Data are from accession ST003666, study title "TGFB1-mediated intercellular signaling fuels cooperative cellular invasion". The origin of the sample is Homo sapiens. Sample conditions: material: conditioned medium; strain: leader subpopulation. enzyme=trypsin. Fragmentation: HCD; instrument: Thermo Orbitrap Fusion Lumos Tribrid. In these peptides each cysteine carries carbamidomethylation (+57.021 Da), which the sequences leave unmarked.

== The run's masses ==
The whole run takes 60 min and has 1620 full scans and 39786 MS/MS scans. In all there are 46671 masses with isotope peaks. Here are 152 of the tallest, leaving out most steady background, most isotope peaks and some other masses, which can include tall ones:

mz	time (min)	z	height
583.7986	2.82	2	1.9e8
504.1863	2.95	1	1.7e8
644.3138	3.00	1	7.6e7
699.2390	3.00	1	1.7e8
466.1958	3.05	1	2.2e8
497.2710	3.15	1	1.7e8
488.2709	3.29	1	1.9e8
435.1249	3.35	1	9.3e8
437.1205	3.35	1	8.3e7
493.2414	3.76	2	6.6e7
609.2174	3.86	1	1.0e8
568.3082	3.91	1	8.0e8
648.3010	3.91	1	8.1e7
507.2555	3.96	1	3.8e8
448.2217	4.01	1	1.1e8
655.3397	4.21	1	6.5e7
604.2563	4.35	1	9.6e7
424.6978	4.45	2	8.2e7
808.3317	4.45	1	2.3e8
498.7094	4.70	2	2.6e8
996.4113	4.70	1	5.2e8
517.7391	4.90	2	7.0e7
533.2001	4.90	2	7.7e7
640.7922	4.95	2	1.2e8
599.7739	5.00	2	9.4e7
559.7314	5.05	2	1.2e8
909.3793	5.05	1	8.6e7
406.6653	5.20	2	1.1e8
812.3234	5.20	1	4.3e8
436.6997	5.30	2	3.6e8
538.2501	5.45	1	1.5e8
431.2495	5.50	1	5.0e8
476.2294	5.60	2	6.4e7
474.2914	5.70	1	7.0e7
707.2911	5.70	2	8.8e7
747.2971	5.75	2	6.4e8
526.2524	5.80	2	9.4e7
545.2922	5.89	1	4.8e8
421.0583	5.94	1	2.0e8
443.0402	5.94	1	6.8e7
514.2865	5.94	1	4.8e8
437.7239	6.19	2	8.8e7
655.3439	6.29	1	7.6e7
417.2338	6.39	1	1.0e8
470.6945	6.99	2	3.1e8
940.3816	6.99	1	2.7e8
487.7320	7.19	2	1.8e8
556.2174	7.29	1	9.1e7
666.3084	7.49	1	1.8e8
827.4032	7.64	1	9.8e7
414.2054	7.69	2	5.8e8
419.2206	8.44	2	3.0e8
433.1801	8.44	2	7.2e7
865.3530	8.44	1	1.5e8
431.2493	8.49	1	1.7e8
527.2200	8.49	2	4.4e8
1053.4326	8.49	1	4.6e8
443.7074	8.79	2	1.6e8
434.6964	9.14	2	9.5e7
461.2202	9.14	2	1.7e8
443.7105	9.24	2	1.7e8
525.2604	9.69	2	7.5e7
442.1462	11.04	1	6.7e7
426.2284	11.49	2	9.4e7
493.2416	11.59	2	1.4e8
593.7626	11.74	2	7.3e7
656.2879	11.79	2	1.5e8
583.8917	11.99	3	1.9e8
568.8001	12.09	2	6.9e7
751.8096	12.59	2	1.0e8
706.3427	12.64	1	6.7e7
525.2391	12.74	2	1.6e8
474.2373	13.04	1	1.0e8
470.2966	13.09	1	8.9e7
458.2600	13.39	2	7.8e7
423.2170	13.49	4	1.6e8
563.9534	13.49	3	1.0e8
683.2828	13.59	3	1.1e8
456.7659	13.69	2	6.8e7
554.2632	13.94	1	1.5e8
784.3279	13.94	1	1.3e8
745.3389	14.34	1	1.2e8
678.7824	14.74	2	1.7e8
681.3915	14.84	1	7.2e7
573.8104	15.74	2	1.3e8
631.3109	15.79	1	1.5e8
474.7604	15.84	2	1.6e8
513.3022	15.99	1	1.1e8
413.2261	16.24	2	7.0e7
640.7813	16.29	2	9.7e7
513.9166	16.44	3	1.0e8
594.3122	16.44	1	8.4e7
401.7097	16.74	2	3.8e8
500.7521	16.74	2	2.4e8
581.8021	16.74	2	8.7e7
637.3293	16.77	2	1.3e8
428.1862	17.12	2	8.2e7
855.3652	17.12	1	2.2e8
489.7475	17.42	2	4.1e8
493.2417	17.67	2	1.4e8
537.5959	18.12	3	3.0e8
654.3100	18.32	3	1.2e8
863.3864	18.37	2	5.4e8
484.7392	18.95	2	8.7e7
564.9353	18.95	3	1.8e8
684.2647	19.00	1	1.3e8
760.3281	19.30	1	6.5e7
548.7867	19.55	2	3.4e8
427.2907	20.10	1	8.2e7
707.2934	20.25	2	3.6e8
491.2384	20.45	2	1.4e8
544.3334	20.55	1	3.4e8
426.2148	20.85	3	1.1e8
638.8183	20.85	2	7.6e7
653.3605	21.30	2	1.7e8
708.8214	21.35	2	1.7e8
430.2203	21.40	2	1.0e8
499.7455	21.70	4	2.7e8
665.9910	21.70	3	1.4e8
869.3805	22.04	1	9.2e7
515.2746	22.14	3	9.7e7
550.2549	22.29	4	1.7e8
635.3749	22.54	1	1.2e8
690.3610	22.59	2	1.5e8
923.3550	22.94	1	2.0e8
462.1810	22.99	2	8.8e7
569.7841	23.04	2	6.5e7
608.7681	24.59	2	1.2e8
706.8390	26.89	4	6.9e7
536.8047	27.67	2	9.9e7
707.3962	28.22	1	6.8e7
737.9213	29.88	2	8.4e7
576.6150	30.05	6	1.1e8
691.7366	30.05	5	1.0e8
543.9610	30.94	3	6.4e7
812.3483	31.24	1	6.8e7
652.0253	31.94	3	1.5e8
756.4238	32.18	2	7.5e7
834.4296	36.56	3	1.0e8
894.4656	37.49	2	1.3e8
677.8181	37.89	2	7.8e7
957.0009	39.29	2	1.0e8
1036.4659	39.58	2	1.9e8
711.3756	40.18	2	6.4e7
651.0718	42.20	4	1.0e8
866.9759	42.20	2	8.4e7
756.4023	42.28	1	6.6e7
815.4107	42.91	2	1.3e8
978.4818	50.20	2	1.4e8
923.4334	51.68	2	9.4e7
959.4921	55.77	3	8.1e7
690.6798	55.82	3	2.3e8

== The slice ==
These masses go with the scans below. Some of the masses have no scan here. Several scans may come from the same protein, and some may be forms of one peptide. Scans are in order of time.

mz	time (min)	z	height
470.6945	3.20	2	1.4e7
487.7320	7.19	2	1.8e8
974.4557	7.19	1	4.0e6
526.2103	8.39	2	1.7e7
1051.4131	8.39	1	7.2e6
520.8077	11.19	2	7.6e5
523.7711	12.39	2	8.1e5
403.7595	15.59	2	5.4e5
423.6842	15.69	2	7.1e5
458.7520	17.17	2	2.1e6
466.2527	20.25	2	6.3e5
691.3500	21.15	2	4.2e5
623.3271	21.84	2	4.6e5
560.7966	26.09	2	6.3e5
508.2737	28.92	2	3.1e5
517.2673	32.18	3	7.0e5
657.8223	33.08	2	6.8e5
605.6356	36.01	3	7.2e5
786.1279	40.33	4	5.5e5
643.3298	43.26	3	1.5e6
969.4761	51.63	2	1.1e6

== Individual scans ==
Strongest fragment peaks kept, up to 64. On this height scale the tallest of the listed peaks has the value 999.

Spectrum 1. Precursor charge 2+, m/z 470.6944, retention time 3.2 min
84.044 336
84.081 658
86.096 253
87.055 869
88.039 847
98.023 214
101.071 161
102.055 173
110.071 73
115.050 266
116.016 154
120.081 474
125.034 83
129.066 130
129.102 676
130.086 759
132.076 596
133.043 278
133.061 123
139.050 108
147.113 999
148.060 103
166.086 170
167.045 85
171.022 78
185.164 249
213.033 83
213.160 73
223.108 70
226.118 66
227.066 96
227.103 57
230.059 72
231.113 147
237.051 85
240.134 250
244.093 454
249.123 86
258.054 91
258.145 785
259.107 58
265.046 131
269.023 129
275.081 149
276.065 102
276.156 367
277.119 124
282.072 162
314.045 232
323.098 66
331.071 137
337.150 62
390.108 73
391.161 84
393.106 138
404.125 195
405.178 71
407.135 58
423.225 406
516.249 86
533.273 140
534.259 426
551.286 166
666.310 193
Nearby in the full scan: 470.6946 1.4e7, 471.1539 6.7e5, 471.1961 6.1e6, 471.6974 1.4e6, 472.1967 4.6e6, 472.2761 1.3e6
Best match: NCDQFEK
Probability: 98%
From: Albumin (ALB, P02769, Bos taurus), a common contaminant
Marked peaks: 84.04 imm. E-H2O, 84.08 imm. K-NH3, 87.06 a1, 88.04 imm. D, 101.07 imm. Q, 102.06 imm. E, 120.08 imm. F, 129.10 y1-H2O, 130.09 y1-NH3, 133.04 imm. C(cam), 147.11 y1, 258.05 b2-NH3, 258.15 y2-H2O, 275.08 b2, 276.16 y2, 390.11 b3, 391.16 internal DQF, 404.13 internal CDQ, 405.18 internal QFE, 423.23 y3, 533.27 y4-H2O, 534.26 y4-NH3, 551.29 y4, 666.31 y5

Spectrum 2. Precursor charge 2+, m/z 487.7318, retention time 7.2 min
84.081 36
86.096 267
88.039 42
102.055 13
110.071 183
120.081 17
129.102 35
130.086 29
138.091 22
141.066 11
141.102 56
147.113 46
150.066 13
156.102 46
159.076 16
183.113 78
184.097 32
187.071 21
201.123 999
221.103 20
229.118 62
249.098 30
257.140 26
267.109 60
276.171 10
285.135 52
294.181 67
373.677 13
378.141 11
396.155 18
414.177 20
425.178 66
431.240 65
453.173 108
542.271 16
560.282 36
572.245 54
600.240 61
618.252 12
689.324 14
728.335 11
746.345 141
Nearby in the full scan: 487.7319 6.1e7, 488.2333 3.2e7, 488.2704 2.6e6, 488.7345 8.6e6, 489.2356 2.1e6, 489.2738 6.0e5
Best match: DLGEEHFK
Probability: 99%
From: Albumin (ALB, P02769, Bos taurus), a common contaminant
Marked peaks: 84.08 imm. K-NH3, 86.10 imm. L/I, 88.04 a1, 102.06 imm. E, 110.07 imm. H, 120.08 imm. F, 129.10 y1-H2O, 130.09 y1-NH3, 147.11 y1, 159.08 internal GE-CO, 187.07 internal GE, 201.12 a2, 229.12 b2, 249.10 internal EH-H2O, 257.14 internal HF-CO, 267.11 internal EH, 276.17 y2-H2O, 285.14 internal HF, 294.18 y2, 373.68 y6++, 414.18 internal EHF, 431.24 y3, 453.17 internal GEEH, 542.27 y4-H2O, 560.28 y4, 689.32 y5, 728.34 y6-H2O, 746.35 y6

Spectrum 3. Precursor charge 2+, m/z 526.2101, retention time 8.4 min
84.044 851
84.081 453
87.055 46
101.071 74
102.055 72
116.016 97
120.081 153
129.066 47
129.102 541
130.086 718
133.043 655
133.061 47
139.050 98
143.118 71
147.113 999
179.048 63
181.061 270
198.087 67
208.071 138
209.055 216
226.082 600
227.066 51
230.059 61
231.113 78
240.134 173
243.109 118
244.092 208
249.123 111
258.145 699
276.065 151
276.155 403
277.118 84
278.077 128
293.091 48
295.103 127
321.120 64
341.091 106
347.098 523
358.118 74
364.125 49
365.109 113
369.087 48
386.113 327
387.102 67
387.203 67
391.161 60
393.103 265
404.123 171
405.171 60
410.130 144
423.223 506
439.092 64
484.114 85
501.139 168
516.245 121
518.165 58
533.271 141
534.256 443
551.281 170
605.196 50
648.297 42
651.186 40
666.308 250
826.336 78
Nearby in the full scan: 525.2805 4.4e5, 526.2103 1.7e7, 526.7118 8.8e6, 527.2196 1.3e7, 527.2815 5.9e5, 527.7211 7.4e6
Relative to scan 1, the neutral mass is about 111.03 Da heavier. Shared peaks include that scan's y1, y2, y3, y4 and y5. Shifted by that mass: scan 1's b2 to 386.11 (b3 here), b3 to 501.14 (b4 here).
Best match: (pyro)-QNCDQFEK
Probability: 99%
From: Albumin (ALB, P02769, Bos taurus), a common contaminant
Marked peaks: 84.04 a1, 84.08 imm. K-NH3, 87.06 imm. N, 101.07 imm. Q, 102.06 imm. E, 120.08 imm. F, 129.10 y1-H2O, 130.09 y1-NH3, 133.04 imm. C(cam), 147.11 y1, 198.09 a2, 208.07 b2-H2O, 209.06 b2-NH3, 226.08 b2, 244.09 internal DQ, 249.12 internal FE-CO, 258.15 y2-H2O, 276.07 internal CD, 276.16 y2, 277.12 internal FE, 358.12 a3, 369.09 b3-NH3, 386.11 b3, 391.16 internal DQF, 404.12 internal CDQ, 423.22 y3, 484.11 b4-NH3, 501.14 b4, 518.17 internal NCDQ, 533.27 y4-H2O, 534.26 y4-NH3, 551.28 y4, 648.30 y5-H2O, 666.31 y5, 826.34 y6

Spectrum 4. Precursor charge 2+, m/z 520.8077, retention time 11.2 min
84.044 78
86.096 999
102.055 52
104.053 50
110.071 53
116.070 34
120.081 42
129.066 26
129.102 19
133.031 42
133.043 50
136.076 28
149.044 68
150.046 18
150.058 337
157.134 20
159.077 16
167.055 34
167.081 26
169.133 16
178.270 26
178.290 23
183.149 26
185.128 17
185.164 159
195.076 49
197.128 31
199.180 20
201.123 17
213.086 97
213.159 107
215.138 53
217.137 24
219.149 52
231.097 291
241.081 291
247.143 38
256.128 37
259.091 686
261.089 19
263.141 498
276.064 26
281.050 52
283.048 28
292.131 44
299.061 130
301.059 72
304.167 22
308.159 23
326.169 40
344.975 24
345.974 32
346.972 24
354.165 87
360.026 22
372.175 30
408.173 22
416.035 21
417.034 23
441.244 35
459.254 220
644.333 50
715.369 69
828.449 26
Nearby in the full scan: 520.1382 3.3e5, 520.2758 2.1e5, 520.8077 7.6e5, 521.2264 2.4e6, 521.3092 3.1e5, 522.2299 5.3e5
Best match: VLIAGQPGTGK
Probability: 60%
Other contenders: something else 40%
From: RuvB-like 2 (RUVBL2, Q9Y230), if the peptide is right
Marked peaks: 84.04 imm. Q-NH3, 86.10 imm. L/I, 129.10 y1-H2O, 185.16 a2, 213.16 b2, 256.13 internal PGT, 441.24 y5-H2O, 459.25 y5, 644.33 y7, 715.37 y8, 828.45 y9

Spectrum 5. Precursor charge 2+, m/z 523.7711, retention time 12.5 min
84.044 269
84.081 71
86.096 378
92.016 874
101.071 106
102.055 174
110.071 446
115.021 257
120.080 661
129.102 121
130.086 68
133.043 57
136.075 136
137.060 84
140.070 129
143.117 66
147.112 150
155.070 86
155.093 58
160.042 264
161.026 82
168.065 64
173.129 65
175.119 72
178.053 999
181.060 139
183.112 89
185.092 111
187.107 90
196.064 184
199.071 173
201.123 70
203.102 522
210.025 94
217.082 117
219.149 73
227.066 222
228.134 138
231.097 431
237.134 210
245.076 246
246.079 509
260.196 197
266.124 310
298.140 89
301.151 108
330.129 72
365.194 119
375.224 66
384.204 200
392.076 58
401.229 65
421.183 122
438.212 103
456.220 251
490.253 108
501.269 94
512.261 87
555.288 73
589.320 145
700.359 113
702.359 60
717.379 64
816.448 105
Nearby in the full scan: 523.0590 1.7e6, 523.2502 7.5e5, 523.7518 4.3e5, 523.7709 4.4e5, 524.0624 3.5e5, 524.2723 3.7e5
Best match: TEVQVDDIK
Probability: 99%
From: RuvB-like 2 (RUVBL2, Q9Y230)
Marked peaks: 84.04 imm. E-H2O, 84.08 imm. K-NH3, 86.10 imm. L/I, 101.07 imm. Q, 102.06 imm. E, 129.10 y1-H2O, 130.09 y1-NH3, 147.11 y1, 203.10 a2, 231.10 b2, 260.20 y2, 375.22 y3, 490.25 y4, 589.32 y5, 700.36 y6-NH3, 717.38 y6, 816.45 y7

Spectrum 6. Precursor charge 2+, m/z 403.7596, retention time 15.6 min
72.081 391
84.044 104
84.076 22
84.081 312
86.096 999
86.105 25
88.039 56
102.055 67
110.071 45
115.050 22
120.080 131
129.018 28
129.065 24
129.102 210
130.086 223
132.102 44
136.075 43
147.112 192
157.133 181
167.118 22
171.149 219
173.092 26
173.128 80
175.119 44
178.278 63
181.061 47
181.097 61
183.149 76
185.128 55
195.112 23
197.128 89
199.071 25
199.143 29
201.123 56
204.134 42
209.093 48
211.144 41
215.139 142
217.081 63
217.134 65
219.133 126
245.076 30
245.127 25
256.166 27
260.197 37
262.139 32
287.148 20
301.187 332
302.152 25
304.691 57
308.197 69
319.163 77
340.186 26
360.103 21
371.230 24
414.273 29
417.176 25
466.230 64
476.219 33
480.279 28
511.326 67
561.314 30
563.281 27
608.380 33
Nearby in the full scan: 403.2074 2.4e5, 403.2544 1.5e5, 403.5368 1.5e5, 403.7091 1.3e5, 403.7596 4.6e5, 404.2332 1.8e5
Best match: VVPPLPGK
Probability: 99%
From: Sorting nexin-3 (SNX3, O60493) (or a close relative)
Marked peaks: 72.08 imm. V, 84.08 imm. K-NH3, 86.10 imm. L/I, 129.10 y1-H2O, 130.09 y1-NH3, 147.11 y1, 167.12 internal PP-CO, 171.15 a2, 183.15 internal PL-CO, 195.11 internal PP, 197.13 internal VP, 199.14 b2, 204.13 y2, 211.14 internal PL, 256.17 y5++, 301.19 y3, 304.69 y6++, 308.20 internal PPL, 414.27 y4, 511.33 y5, 608.38 y6

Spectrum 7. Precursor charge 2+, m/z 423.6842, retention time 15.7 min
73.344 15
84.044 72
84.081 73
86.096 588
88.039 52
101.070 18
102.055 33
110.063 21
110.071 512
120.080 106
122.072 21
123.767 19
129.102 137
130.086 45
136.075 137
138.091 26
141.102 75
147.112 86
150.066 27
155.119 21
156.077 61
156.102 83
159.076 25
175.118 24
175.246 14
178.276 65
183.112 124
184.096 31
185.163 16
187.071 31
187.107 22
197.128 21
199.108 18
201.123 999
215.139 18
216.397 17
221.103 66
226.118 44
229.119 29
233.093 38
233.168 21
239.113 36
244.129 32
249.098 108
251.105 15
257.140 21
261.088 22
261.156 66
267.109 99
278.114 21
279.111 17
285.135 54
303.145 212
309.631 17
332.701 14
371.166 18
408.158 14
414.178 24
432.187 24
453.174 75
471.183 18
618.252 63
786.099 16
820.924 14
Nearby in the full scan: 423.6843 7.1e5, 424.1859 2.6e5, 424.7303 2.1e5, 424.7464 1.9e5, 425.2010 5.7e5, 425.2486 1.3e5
Best match: no reliable match

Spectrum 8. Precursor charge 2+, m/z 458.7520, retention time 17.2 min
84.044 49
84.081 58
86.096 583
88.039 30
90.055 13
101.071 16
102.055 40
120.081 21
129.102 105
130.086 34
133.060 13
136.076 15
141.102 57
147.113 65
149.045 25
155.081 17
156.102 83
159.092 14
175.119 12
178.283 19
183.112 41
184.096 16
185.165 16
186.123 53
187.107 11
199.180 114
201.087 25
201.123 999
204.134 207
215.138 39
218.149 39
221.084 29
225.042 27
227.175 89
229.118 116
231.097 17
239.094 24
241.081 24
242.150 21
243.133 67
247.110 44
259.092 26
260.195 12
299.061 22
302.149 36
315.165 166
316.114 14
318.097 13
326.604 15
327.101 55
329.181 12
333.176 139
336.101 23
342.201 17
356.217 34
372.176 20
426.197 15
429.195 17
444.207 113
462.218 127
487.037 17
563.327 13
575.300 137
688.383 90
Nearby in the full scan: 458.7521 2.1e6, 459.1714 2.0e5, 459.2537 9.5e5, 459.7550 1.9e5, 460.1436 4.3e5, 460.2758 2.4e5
Best match: EVILAEDK
Probability: 60%
Other contenders: VLELEGEK 10%; EVILEADK 5%; something else 25%
From: Calcium/calmodulin-dependent protein kinase type 1 (CAMK1, Q14012), if the peptide is right
Marked peaks for the first candidate: 84.04 imm. E-H2O, 84.08 imm. K-NH3, 86.10 imm. L/I, 88.04 imm. D, 102.06 a1, 129.10 y1-H2O, 130.09 y1-NH3, 147.11 y1, 199.18 internal IL-CO, 201.09 internal AE, 201.12 a2, 227.18 internal IL, 229.12 b2, 316.11 internal AED, 342.20 b3, 429.20 internal LAED, 444.21 y4-H2O, 462.22 y4, 575.30 y5, 688.38 y6

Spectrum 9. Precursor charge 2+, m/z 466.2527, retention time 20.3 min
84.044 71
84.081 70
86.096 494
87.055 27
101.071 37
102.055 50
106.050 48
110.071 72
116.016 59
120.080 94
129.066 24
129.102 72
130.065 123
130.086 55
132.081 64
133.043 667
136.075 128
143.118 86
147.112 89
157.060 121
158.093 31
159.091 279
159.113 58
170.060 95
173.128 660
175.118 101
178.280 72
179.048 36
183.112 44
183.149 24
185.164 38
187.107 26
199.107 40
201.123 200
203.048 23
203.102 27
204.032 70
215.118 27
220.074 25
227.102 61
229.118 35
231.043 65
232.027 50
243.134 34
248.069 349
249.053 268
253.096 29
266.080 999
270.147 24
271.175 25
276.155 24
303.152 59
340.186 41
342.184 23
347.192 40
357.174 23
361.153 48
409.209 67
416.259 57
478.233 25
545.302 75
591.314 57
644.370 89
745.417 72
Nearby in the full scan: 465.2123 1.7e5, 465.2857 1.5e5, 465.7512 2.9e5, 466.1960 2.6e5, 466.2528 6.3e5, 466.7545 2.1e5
Best match: WTVEQLR
Probability: 85%
Other contenders: something else 15%
From: Peptidyl-prolyl cis-trans isomerase FKBP3 (FKBP3, Q00688)
Marked peaks: 84.04 imm. E-H2O, 86.10 imm. L/I, 101.07 imm. Q, 102.06 imm. E, 158.09 y1-NH3, 159.09 imm. W, 175.12 y1, 271.18 y2-NH3, 416.26 y3, 545.30 y4, 644.37 y5, 745.42 y6

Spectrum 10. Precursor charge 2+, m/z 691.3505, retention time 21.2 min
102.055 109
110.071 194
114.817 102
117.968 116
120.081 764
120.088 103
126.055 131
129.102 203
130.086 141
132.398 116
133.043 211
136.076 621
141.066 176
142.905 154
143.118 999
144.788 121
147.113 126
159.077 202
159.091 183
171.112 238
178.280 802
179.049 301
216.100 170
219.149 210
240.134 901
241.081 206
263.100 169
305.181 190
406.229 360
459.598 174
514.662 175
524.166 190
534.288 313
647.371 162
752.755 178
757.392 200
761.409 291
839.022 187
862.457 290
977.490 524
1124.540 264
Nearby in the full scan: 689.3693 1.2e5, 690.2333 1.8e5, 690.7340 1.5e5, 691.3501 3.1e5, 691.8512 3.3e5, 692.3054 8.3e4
Best match: GTVFDTNIQTSAK
Probability: 99%
From: Peptidyl-prolyl cis-trans isomerase FKBP3 (FKBP3, Q00688)
Marked peaks: 120.08 imm. F, 129.10 y1-H2O, 130.09 y1-NH3, 141.07 b2-H2O, 147.11 y1, 159.08 b2, 216.10 internal TN, 240.13 b3-H2O, 263.10 internal FD, 305.18 y3, 406.23 y4, 534.29 y5, 647.37 y6, 761.41 y7, 862.46 y8, 977.49 y9

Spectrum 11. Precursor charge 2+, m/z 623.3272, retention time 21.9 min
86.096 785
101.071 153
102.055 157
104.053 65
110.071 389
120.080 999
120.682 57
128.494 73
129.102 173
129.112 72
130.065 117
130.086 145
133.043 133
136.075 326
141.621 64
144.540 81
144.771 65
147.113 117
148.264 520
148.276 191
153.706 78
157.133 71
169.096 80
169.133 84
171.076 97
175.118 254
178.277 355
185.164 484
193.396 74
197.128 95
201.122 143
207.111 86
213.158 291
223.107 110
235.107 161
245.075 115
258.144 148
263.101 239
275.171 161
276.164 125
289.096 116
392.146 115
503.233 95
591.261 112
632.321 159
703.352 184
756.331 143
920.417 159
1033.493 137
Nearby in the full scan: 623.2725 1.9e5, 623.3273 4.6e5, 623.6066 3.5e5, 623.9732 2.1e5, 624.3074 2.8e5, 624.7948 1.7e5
Best match: IVIGCALEDQK
Probability: 99%
From: BAG family molecular chaperone regulator 2 (BAG2, O95816)
Marked peaks: 86.10 imm. L/I, 101.07 imm. Q, 102.06 imm. E, 129.10 y1-H2O, 130.09 y1-NH3, 133.04 imm. C(cam), 147.11 y1, 185.16 a2, 213.16 b2, 258.14 y2-NH3, 275.17 y2, 289.10 internal GCA, 632.32 y5, 703.35 y6, 920.42 y8, 1033.49 y9

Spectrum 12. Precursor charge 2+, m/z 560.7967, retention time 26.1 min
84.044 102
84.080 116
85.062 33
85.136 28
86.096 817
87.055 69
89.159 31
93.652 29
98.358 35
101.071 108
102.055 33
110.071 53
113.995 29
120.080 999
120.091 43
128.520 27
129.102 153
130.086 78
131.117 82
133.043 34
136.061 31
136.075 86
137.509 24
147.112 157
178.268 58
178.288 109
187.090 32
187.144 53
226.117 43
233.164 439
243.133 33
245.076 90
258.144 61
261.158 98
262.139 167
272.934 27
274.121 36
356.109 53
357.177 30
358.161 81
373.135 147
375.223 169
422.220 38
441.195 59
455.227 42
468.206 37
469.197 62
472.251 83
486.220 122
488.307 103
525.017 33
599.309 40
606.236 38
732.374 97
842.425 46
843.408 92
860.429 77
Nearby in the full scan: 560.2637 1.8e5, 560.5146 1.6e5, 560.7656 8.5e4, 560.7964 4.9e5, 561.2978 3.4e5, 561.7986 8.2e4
Best match: FLQDEIIDK
Probability: 99%
From: Sorting nexin-3 (SNX3, O60493)
Marked peaks: 84.04 imm. E-H2O, 84.08 imm. K-NH3, 86.10 imm. L/I, 101.07 imm. Q, 102.06 imm. E, 120.08 imm. F, 129.10 y1-H2O, 130.09 y1-NH3, 147.11 y1, 233.16 a2, 243.13 internal EI, 245.08 internal DE, 261.16 b2, 262.14 y2, 357.18 internal LQD, 358.16 internal DEI, 373.14 internal QDE, 375.22 y3, 486.22 internal LQDE, 488.31 y4, 732.37 y6, 842.43 b7-NH3, 843.41 y7-NH3, 860.43 y7

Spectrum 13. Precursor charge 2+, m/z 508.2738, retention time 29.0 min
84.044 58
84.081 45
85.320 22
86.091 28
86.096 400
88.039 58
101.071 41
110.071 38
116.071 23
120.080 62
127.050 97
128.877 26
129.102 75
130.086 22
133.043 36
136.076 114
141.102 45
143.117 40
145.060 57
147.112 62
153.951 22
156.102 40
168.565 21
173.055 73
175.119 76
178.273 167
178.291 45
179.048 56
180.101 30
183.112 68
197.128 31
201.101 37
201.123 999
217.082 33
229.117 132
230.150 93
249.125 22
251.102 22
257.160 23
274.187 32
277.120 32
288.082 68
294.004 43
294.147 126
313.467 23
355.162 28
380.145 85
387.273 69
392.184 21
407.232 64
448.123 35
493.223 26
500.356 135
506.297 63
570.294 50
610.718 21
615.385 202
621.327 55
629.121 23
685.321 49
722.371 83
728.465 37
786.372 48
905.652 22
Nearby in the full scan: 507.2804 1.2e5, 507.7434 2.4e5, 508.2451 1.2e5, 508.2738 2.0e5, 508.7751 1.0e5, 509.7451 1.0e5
Best match: GDDIDLIVR
Probability: 99%
From: Eukaryotic translation initiation factor 3 subunit D (EIF3D, O15371)
Marked peaks: 86.10 imm. L/I, 88.04 imm. D, 145.06 a2, 173.06 b2, 175.12 y1, 257.16 y2-NH3, 274.19 y2, 288.08 b3, 387.27 y3, 500.36 y4, 615.39 y5, 728.47 y6

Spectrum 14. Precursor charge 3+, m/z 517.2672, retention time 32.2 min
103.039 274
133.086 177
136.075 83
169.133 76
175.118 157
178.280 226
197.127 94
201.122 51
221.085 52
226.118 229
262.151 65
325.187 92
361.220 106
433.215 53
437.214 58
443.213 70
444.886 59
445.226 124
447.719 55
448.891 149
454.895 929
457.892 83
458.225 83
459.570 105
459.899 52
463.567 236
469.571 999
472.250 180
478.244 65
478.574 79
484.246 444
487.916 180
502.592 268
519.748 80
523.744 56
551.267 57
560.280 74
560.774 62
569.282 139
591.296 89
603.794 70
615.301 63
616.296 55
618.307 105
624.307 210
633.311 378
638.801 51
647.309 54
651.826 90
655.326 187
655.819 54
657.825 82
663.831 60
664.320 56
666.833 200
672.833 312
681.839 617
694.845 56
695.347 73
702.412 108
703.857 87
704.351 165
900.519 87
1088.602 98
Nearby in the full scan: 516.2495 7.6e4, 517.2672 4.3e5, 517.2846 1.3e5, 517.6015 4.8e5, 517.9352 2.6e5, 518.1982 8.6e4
Best match: unassigned

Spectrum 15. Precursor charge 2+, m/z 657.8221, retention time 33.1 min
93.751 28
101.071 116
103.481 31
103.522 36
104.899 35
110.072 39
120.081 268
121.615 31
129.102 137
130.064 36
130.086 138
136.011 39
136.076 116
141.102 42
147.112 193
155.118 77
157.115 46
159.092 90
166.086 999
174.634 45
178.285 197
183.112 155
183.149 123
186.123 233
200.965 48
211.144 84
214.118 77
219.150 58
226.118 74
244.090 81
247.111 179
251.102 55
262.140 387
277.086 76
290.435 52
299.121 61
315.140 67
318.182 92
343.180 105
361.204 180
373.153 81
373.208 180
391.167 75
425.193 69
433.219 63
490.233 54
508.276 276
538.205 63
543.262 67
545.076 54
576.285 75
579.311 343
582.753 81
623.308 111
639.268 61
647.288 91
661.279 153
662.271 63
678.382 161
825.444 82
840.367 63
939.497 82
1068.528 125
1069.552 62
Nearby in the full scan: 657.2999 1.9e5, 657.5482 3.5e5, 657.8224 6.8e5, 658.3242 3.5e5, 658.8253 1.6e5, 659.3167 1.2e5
Best match: VM(ox)ENFVAFVDK
Probability: 99%
From: Albumin (ALB, P02769, Bos taurus), a common contaminant
Marked peaks: 120.08 imm. F, 129.10 y1-H2O, 130.09 y1-NH3, 147.11 y1, 183.11 b2-CH4SO, 247.11 b2, 262.14 y2, 318.18 internal FVA, 361.20 y3, 490.23 internal ENFV, 508.28 y4, 579.31 y5, 678.38 y6, 825.44 y7, 939.50 y8, 1068.53 y9

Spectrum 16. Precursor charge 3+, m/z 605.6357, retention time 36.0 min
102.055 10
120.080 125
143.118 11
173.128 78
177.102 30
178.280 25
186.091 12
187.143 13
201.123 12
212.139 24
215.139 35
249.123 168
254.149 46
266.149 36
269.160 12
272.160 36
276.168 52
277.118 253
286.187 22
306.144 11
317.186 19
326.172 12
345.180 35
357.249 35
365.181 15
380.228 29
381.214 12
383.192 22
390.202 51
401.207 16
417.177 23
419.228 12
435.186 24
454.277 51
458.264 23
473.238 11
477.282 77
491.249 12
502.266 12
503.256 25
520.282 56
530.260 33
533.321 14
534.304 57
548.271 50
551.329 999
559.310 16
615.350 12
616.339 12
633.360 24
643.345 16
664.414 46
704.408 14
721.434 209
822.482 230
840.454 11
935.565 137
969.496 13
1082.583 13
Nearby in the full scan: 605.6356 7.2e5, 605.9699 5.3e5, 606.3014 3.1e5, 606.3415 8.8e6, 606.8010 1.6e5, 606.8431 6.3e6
Best match: SIEMNGTLEDQLSHLK
Probability: 75%
Other contenders: something else 25%
From: Alpha-actinin-4 (ACTN4, O43707), if the peptide is right
Marked peaks: 102.06 imm. E, 173.13 a2, 201.12 b2, 380.23 y3-NH3, 840.45 y7, 969.50 y8, 1082.58 y9

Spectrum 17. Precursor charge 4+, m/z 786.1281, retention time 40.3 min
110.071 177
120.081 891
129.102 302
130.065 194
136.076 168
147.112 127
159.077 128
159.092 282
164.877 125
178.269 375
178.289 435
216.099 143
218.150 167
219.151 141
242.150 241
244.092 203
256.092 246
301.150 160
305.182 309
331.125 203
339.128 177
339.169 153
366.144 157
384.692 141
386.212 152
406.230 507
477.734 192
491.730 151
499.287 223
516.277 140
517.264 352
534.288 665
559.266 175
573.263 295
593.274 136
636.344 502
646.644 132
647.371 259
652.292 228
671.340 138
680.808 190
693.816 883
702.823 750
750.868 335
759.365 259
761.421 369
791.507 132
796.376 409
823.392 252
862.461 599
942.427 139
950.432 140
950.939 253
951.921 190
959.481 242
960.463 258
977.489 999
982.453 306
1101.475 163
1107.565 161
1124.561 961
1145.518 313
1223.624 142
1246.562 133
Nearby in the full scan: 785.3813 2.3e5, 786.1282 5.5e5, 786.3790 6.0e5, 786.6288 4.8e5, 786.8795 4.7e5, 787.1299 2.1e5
Against scan 10, this peptide measures about 1759.80 Da heavier. Shared peaks include that scan's y1, y3, y4, y5, y6, y7, y8 and y9.
Best match: KGDVVHCWYTGTLQDGTVFDTNIQTSAK
Probability: 99%
From: Peptidyl-prolyl cis-trans isomerase FKBP3 (FKBP3, Q00688)
Marked peaks: 110.07 imm. H, 120.08 imm. F, 129.10 y1-H2O, 136.08 imm. Y, 147.11 y1, 159.08 internal TG, 159.09 imm. W, 216.10 internal TN, 218.15 y2, 242.15 internal LQ, 244.09 internal QD, 301.15 b3, 305.18 y3, 331.13 internal DTN, 406.23 y4, 491.73 b8++, 499.29 b5, 516.28 y5-H2O, 517.26 y5-NH3, 534.29 y5, 573.26 b9++, 636.34 b6, 647.37 y6, 652.29 b11++, 693.82 b12-H2O++, 702.82 b12++, 759.37 b13++, 761.42 y7, 796.38 b7, 823.39 b14++, 862.46 y8, 950.94 b17-H2O++, 959.48 y9-H2O, 960.46 y9-NH3, 977.49 y9, 982.45 b8, 1124.56 y10, 1145.52 b9, 1223.62 y11, 1246.56 b10

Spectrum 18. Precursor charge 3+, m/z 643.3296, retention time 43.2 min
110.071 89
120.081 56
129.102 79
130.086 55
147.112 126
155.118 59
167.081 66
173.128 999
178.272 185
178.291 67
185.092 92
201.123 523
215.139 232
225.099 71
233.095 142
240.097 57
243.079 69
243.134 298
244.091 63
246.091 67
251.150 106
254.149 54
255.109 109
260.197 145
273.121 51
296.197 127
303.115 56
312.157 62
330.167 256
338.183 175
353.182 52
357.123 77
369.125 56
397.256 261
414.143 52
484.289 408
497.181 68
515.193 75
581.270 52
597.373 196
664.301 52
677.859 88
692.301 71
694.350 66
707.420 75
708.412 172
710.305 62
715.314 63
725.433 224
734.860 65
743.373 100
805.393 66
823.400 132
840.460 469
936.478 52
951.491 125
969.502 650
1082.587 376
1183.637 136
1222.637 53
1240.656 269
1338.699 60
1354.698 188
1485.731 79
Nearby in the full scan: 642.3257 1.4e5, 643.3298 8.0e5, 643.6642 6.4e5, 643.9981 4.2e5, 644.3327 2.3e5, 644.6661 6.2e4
Best match: ISIEMNGTLEDQLSHLK
Probability: 99%
From: Alpha-actinin-4 (ACTN4, O43707)
Marked peaks: 110.07 imm. H, 129.10 y1-H2O, 130.09 y1-NH3, 147.11 y1, 173.13 a2, 201.12 b2, 215.14 internal TL, 225.10 internal SH, 243.13 internal IE, 244.09 internal DQ, 246.09 internal MN, 251.15 internal HL, 255.11 internal NGT-H2O, 260.20 y2, 273.12 internal NGT, 296.20 b3-H2O, 303.12 internal MNG, 312.16 internal SIE-H2O, 330.17 internal SIE, 338.18 internal LSH, 397.26 y3, 484.29 y4, 597.37 y5, 677.86 y12++, 707.42 y6-H2O, 725.43 y6, 734.86 y13-NH3++, 743.37 y13++, 840.46 y7, 951.49 y8-H2O, 969.50 y8, 1082.59 y9, 1183.64 y10, 1222.64 y11-H2O, 1240.66 y11, 1354.70 y12, 1485.73 y13

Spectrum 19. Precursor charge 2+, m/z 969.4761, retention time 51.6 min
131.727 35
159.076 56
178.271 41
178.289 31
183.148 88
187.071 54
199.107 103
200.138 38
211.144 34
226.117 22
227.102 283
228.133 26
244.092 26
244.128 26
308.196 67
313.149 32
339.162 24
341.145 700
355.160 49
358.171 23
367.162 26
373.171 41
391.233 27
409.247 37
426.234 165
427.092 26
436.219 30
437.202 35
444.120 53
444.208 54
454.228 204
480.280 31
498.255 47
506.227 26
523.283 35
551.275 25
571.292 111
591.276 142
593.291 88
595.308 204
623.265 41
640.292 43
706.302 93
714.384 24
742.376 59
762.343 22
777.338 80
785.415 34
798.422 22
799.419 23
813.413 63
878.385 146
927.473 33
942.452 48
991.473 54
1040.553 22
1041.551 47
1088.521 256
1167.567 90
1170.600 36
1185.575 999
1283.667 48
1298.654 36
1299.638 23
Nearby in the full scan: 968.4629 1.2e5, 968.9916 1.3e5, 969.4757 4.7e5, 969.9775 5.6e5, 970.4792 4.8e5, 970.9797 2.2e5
Best match: DAIPENLPPLTADFAED(-h2o)K
Probability: 85%
Other contenders: something else 15%
From: Albumin (ALB, P02769, Bos taurus), a common contaminant
Marked peaks: 159.08 a2, 183.15 internal IP-CO, 187.07 b2, 200.14 internal NL-CO, 211.14 internal IP, 226.12 y2-H2O, 227.10 y2-NH3, 228.13 internal NL, 244.09 internal EN, 244.13 y2, 308.20 internal LPP, 341.15 internal PEN, 355.16 y3-H2O, 373.17 y3, 444.21 y4, 454.23 internal IPEN, 480.28 internal PPLTA, 498.26 internal PLTAD, 591.28 y5, 593.29 y11++, 595.31 internal PPLTAD, 623.27 b6-NH3, 640.29 b6, 706.30 y6, 777.34 y7, 878.39 y8, 991.47 y9, 1088.52 y10, 1167.57 y11-H2O, 1185.58 y11, 1298.65 y12

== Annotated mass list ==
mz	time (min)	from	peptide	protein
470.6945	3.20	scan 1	NCDQFEK	ALB of Bos taurus, a contaminant
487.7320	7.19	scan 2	DLGEEHFK	ALB of Bos taurus, a contaminant
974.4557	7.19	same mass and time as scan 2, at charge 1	DLGEEHFK	ALB of Bos taurus, a contaminant
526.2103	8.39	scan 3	(pyro)-QNCDQFEK	ALB of Bos taurus, a contaminant
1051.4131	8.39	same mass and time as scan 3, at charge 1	(pyro)-QNCDQFEK	ALB of Bos taurus, a contaminant
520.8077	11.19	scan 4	VLIAGQPGTGK (uncertain)	RUVBL2, if the peptide is right
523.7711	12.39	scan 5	TEVQVDDIK	RUVBL2
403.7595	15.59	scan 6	VVPPLPGK	SNX3 (or a close relative)
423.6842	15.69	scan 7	unknown	-
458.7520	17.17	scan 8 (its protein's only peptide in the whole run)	EVILAEDK (uncertain)	CAMK1, if the peptide is right (rests on one peptide)
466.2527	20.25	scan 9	WTVEQLR	FKBP3
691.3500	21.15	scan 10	GTVFDTNIQTSAK	FKBP3
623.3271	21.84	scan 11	IVIGCALEDQK	BAG2
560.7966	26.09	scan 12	FLQDEIIDK	SNX3
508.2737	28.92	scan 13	GDDIDLIVR	EIF3D
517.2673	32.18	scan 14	unknown	-
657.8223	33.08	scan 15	VM(ox)ENFVAFVDK	ALB of Bos taurus, a contaminant
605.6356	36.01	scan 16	SIEMNGTLEDQLSHLK (uncertain)	ACTN4, if the peptide is right
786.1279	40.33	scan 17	KGDVVHCWYTGTLQDGTVFDTNIQTSAK	FKBP3
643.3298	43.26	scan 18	ISIEMNGTLEDQLSHLK	ACTN4
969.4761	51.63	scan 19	DAIPENLPPLTADFAED(-h2o)K	ALB of Bos taurus, a contaminant

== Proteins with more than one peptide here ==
- Scans 1, 2, 3, 15 and 19: 5 peptides of Albumin (ALB, P02769, Bos taurus), a common contaminant. These scans cover residues 37-44, 319-336, 413-420 and 570-580 of its 607 residues.
- Scans 6 and 12: 2 peptides of Sorting nexin-3 (SNX3, O60493). These scans cover residues 88-95 and 144-152 of its 162 residues. 1 of the peptides could also come from a close relative.
- Scans 9, 10 and 17: 3 peptides of Peptidyl-prolyl cis-trans isomerase FKBP3 (FKBP3, Q00688). These scans cover residues 10-16 and 127-154 of its 224 residues.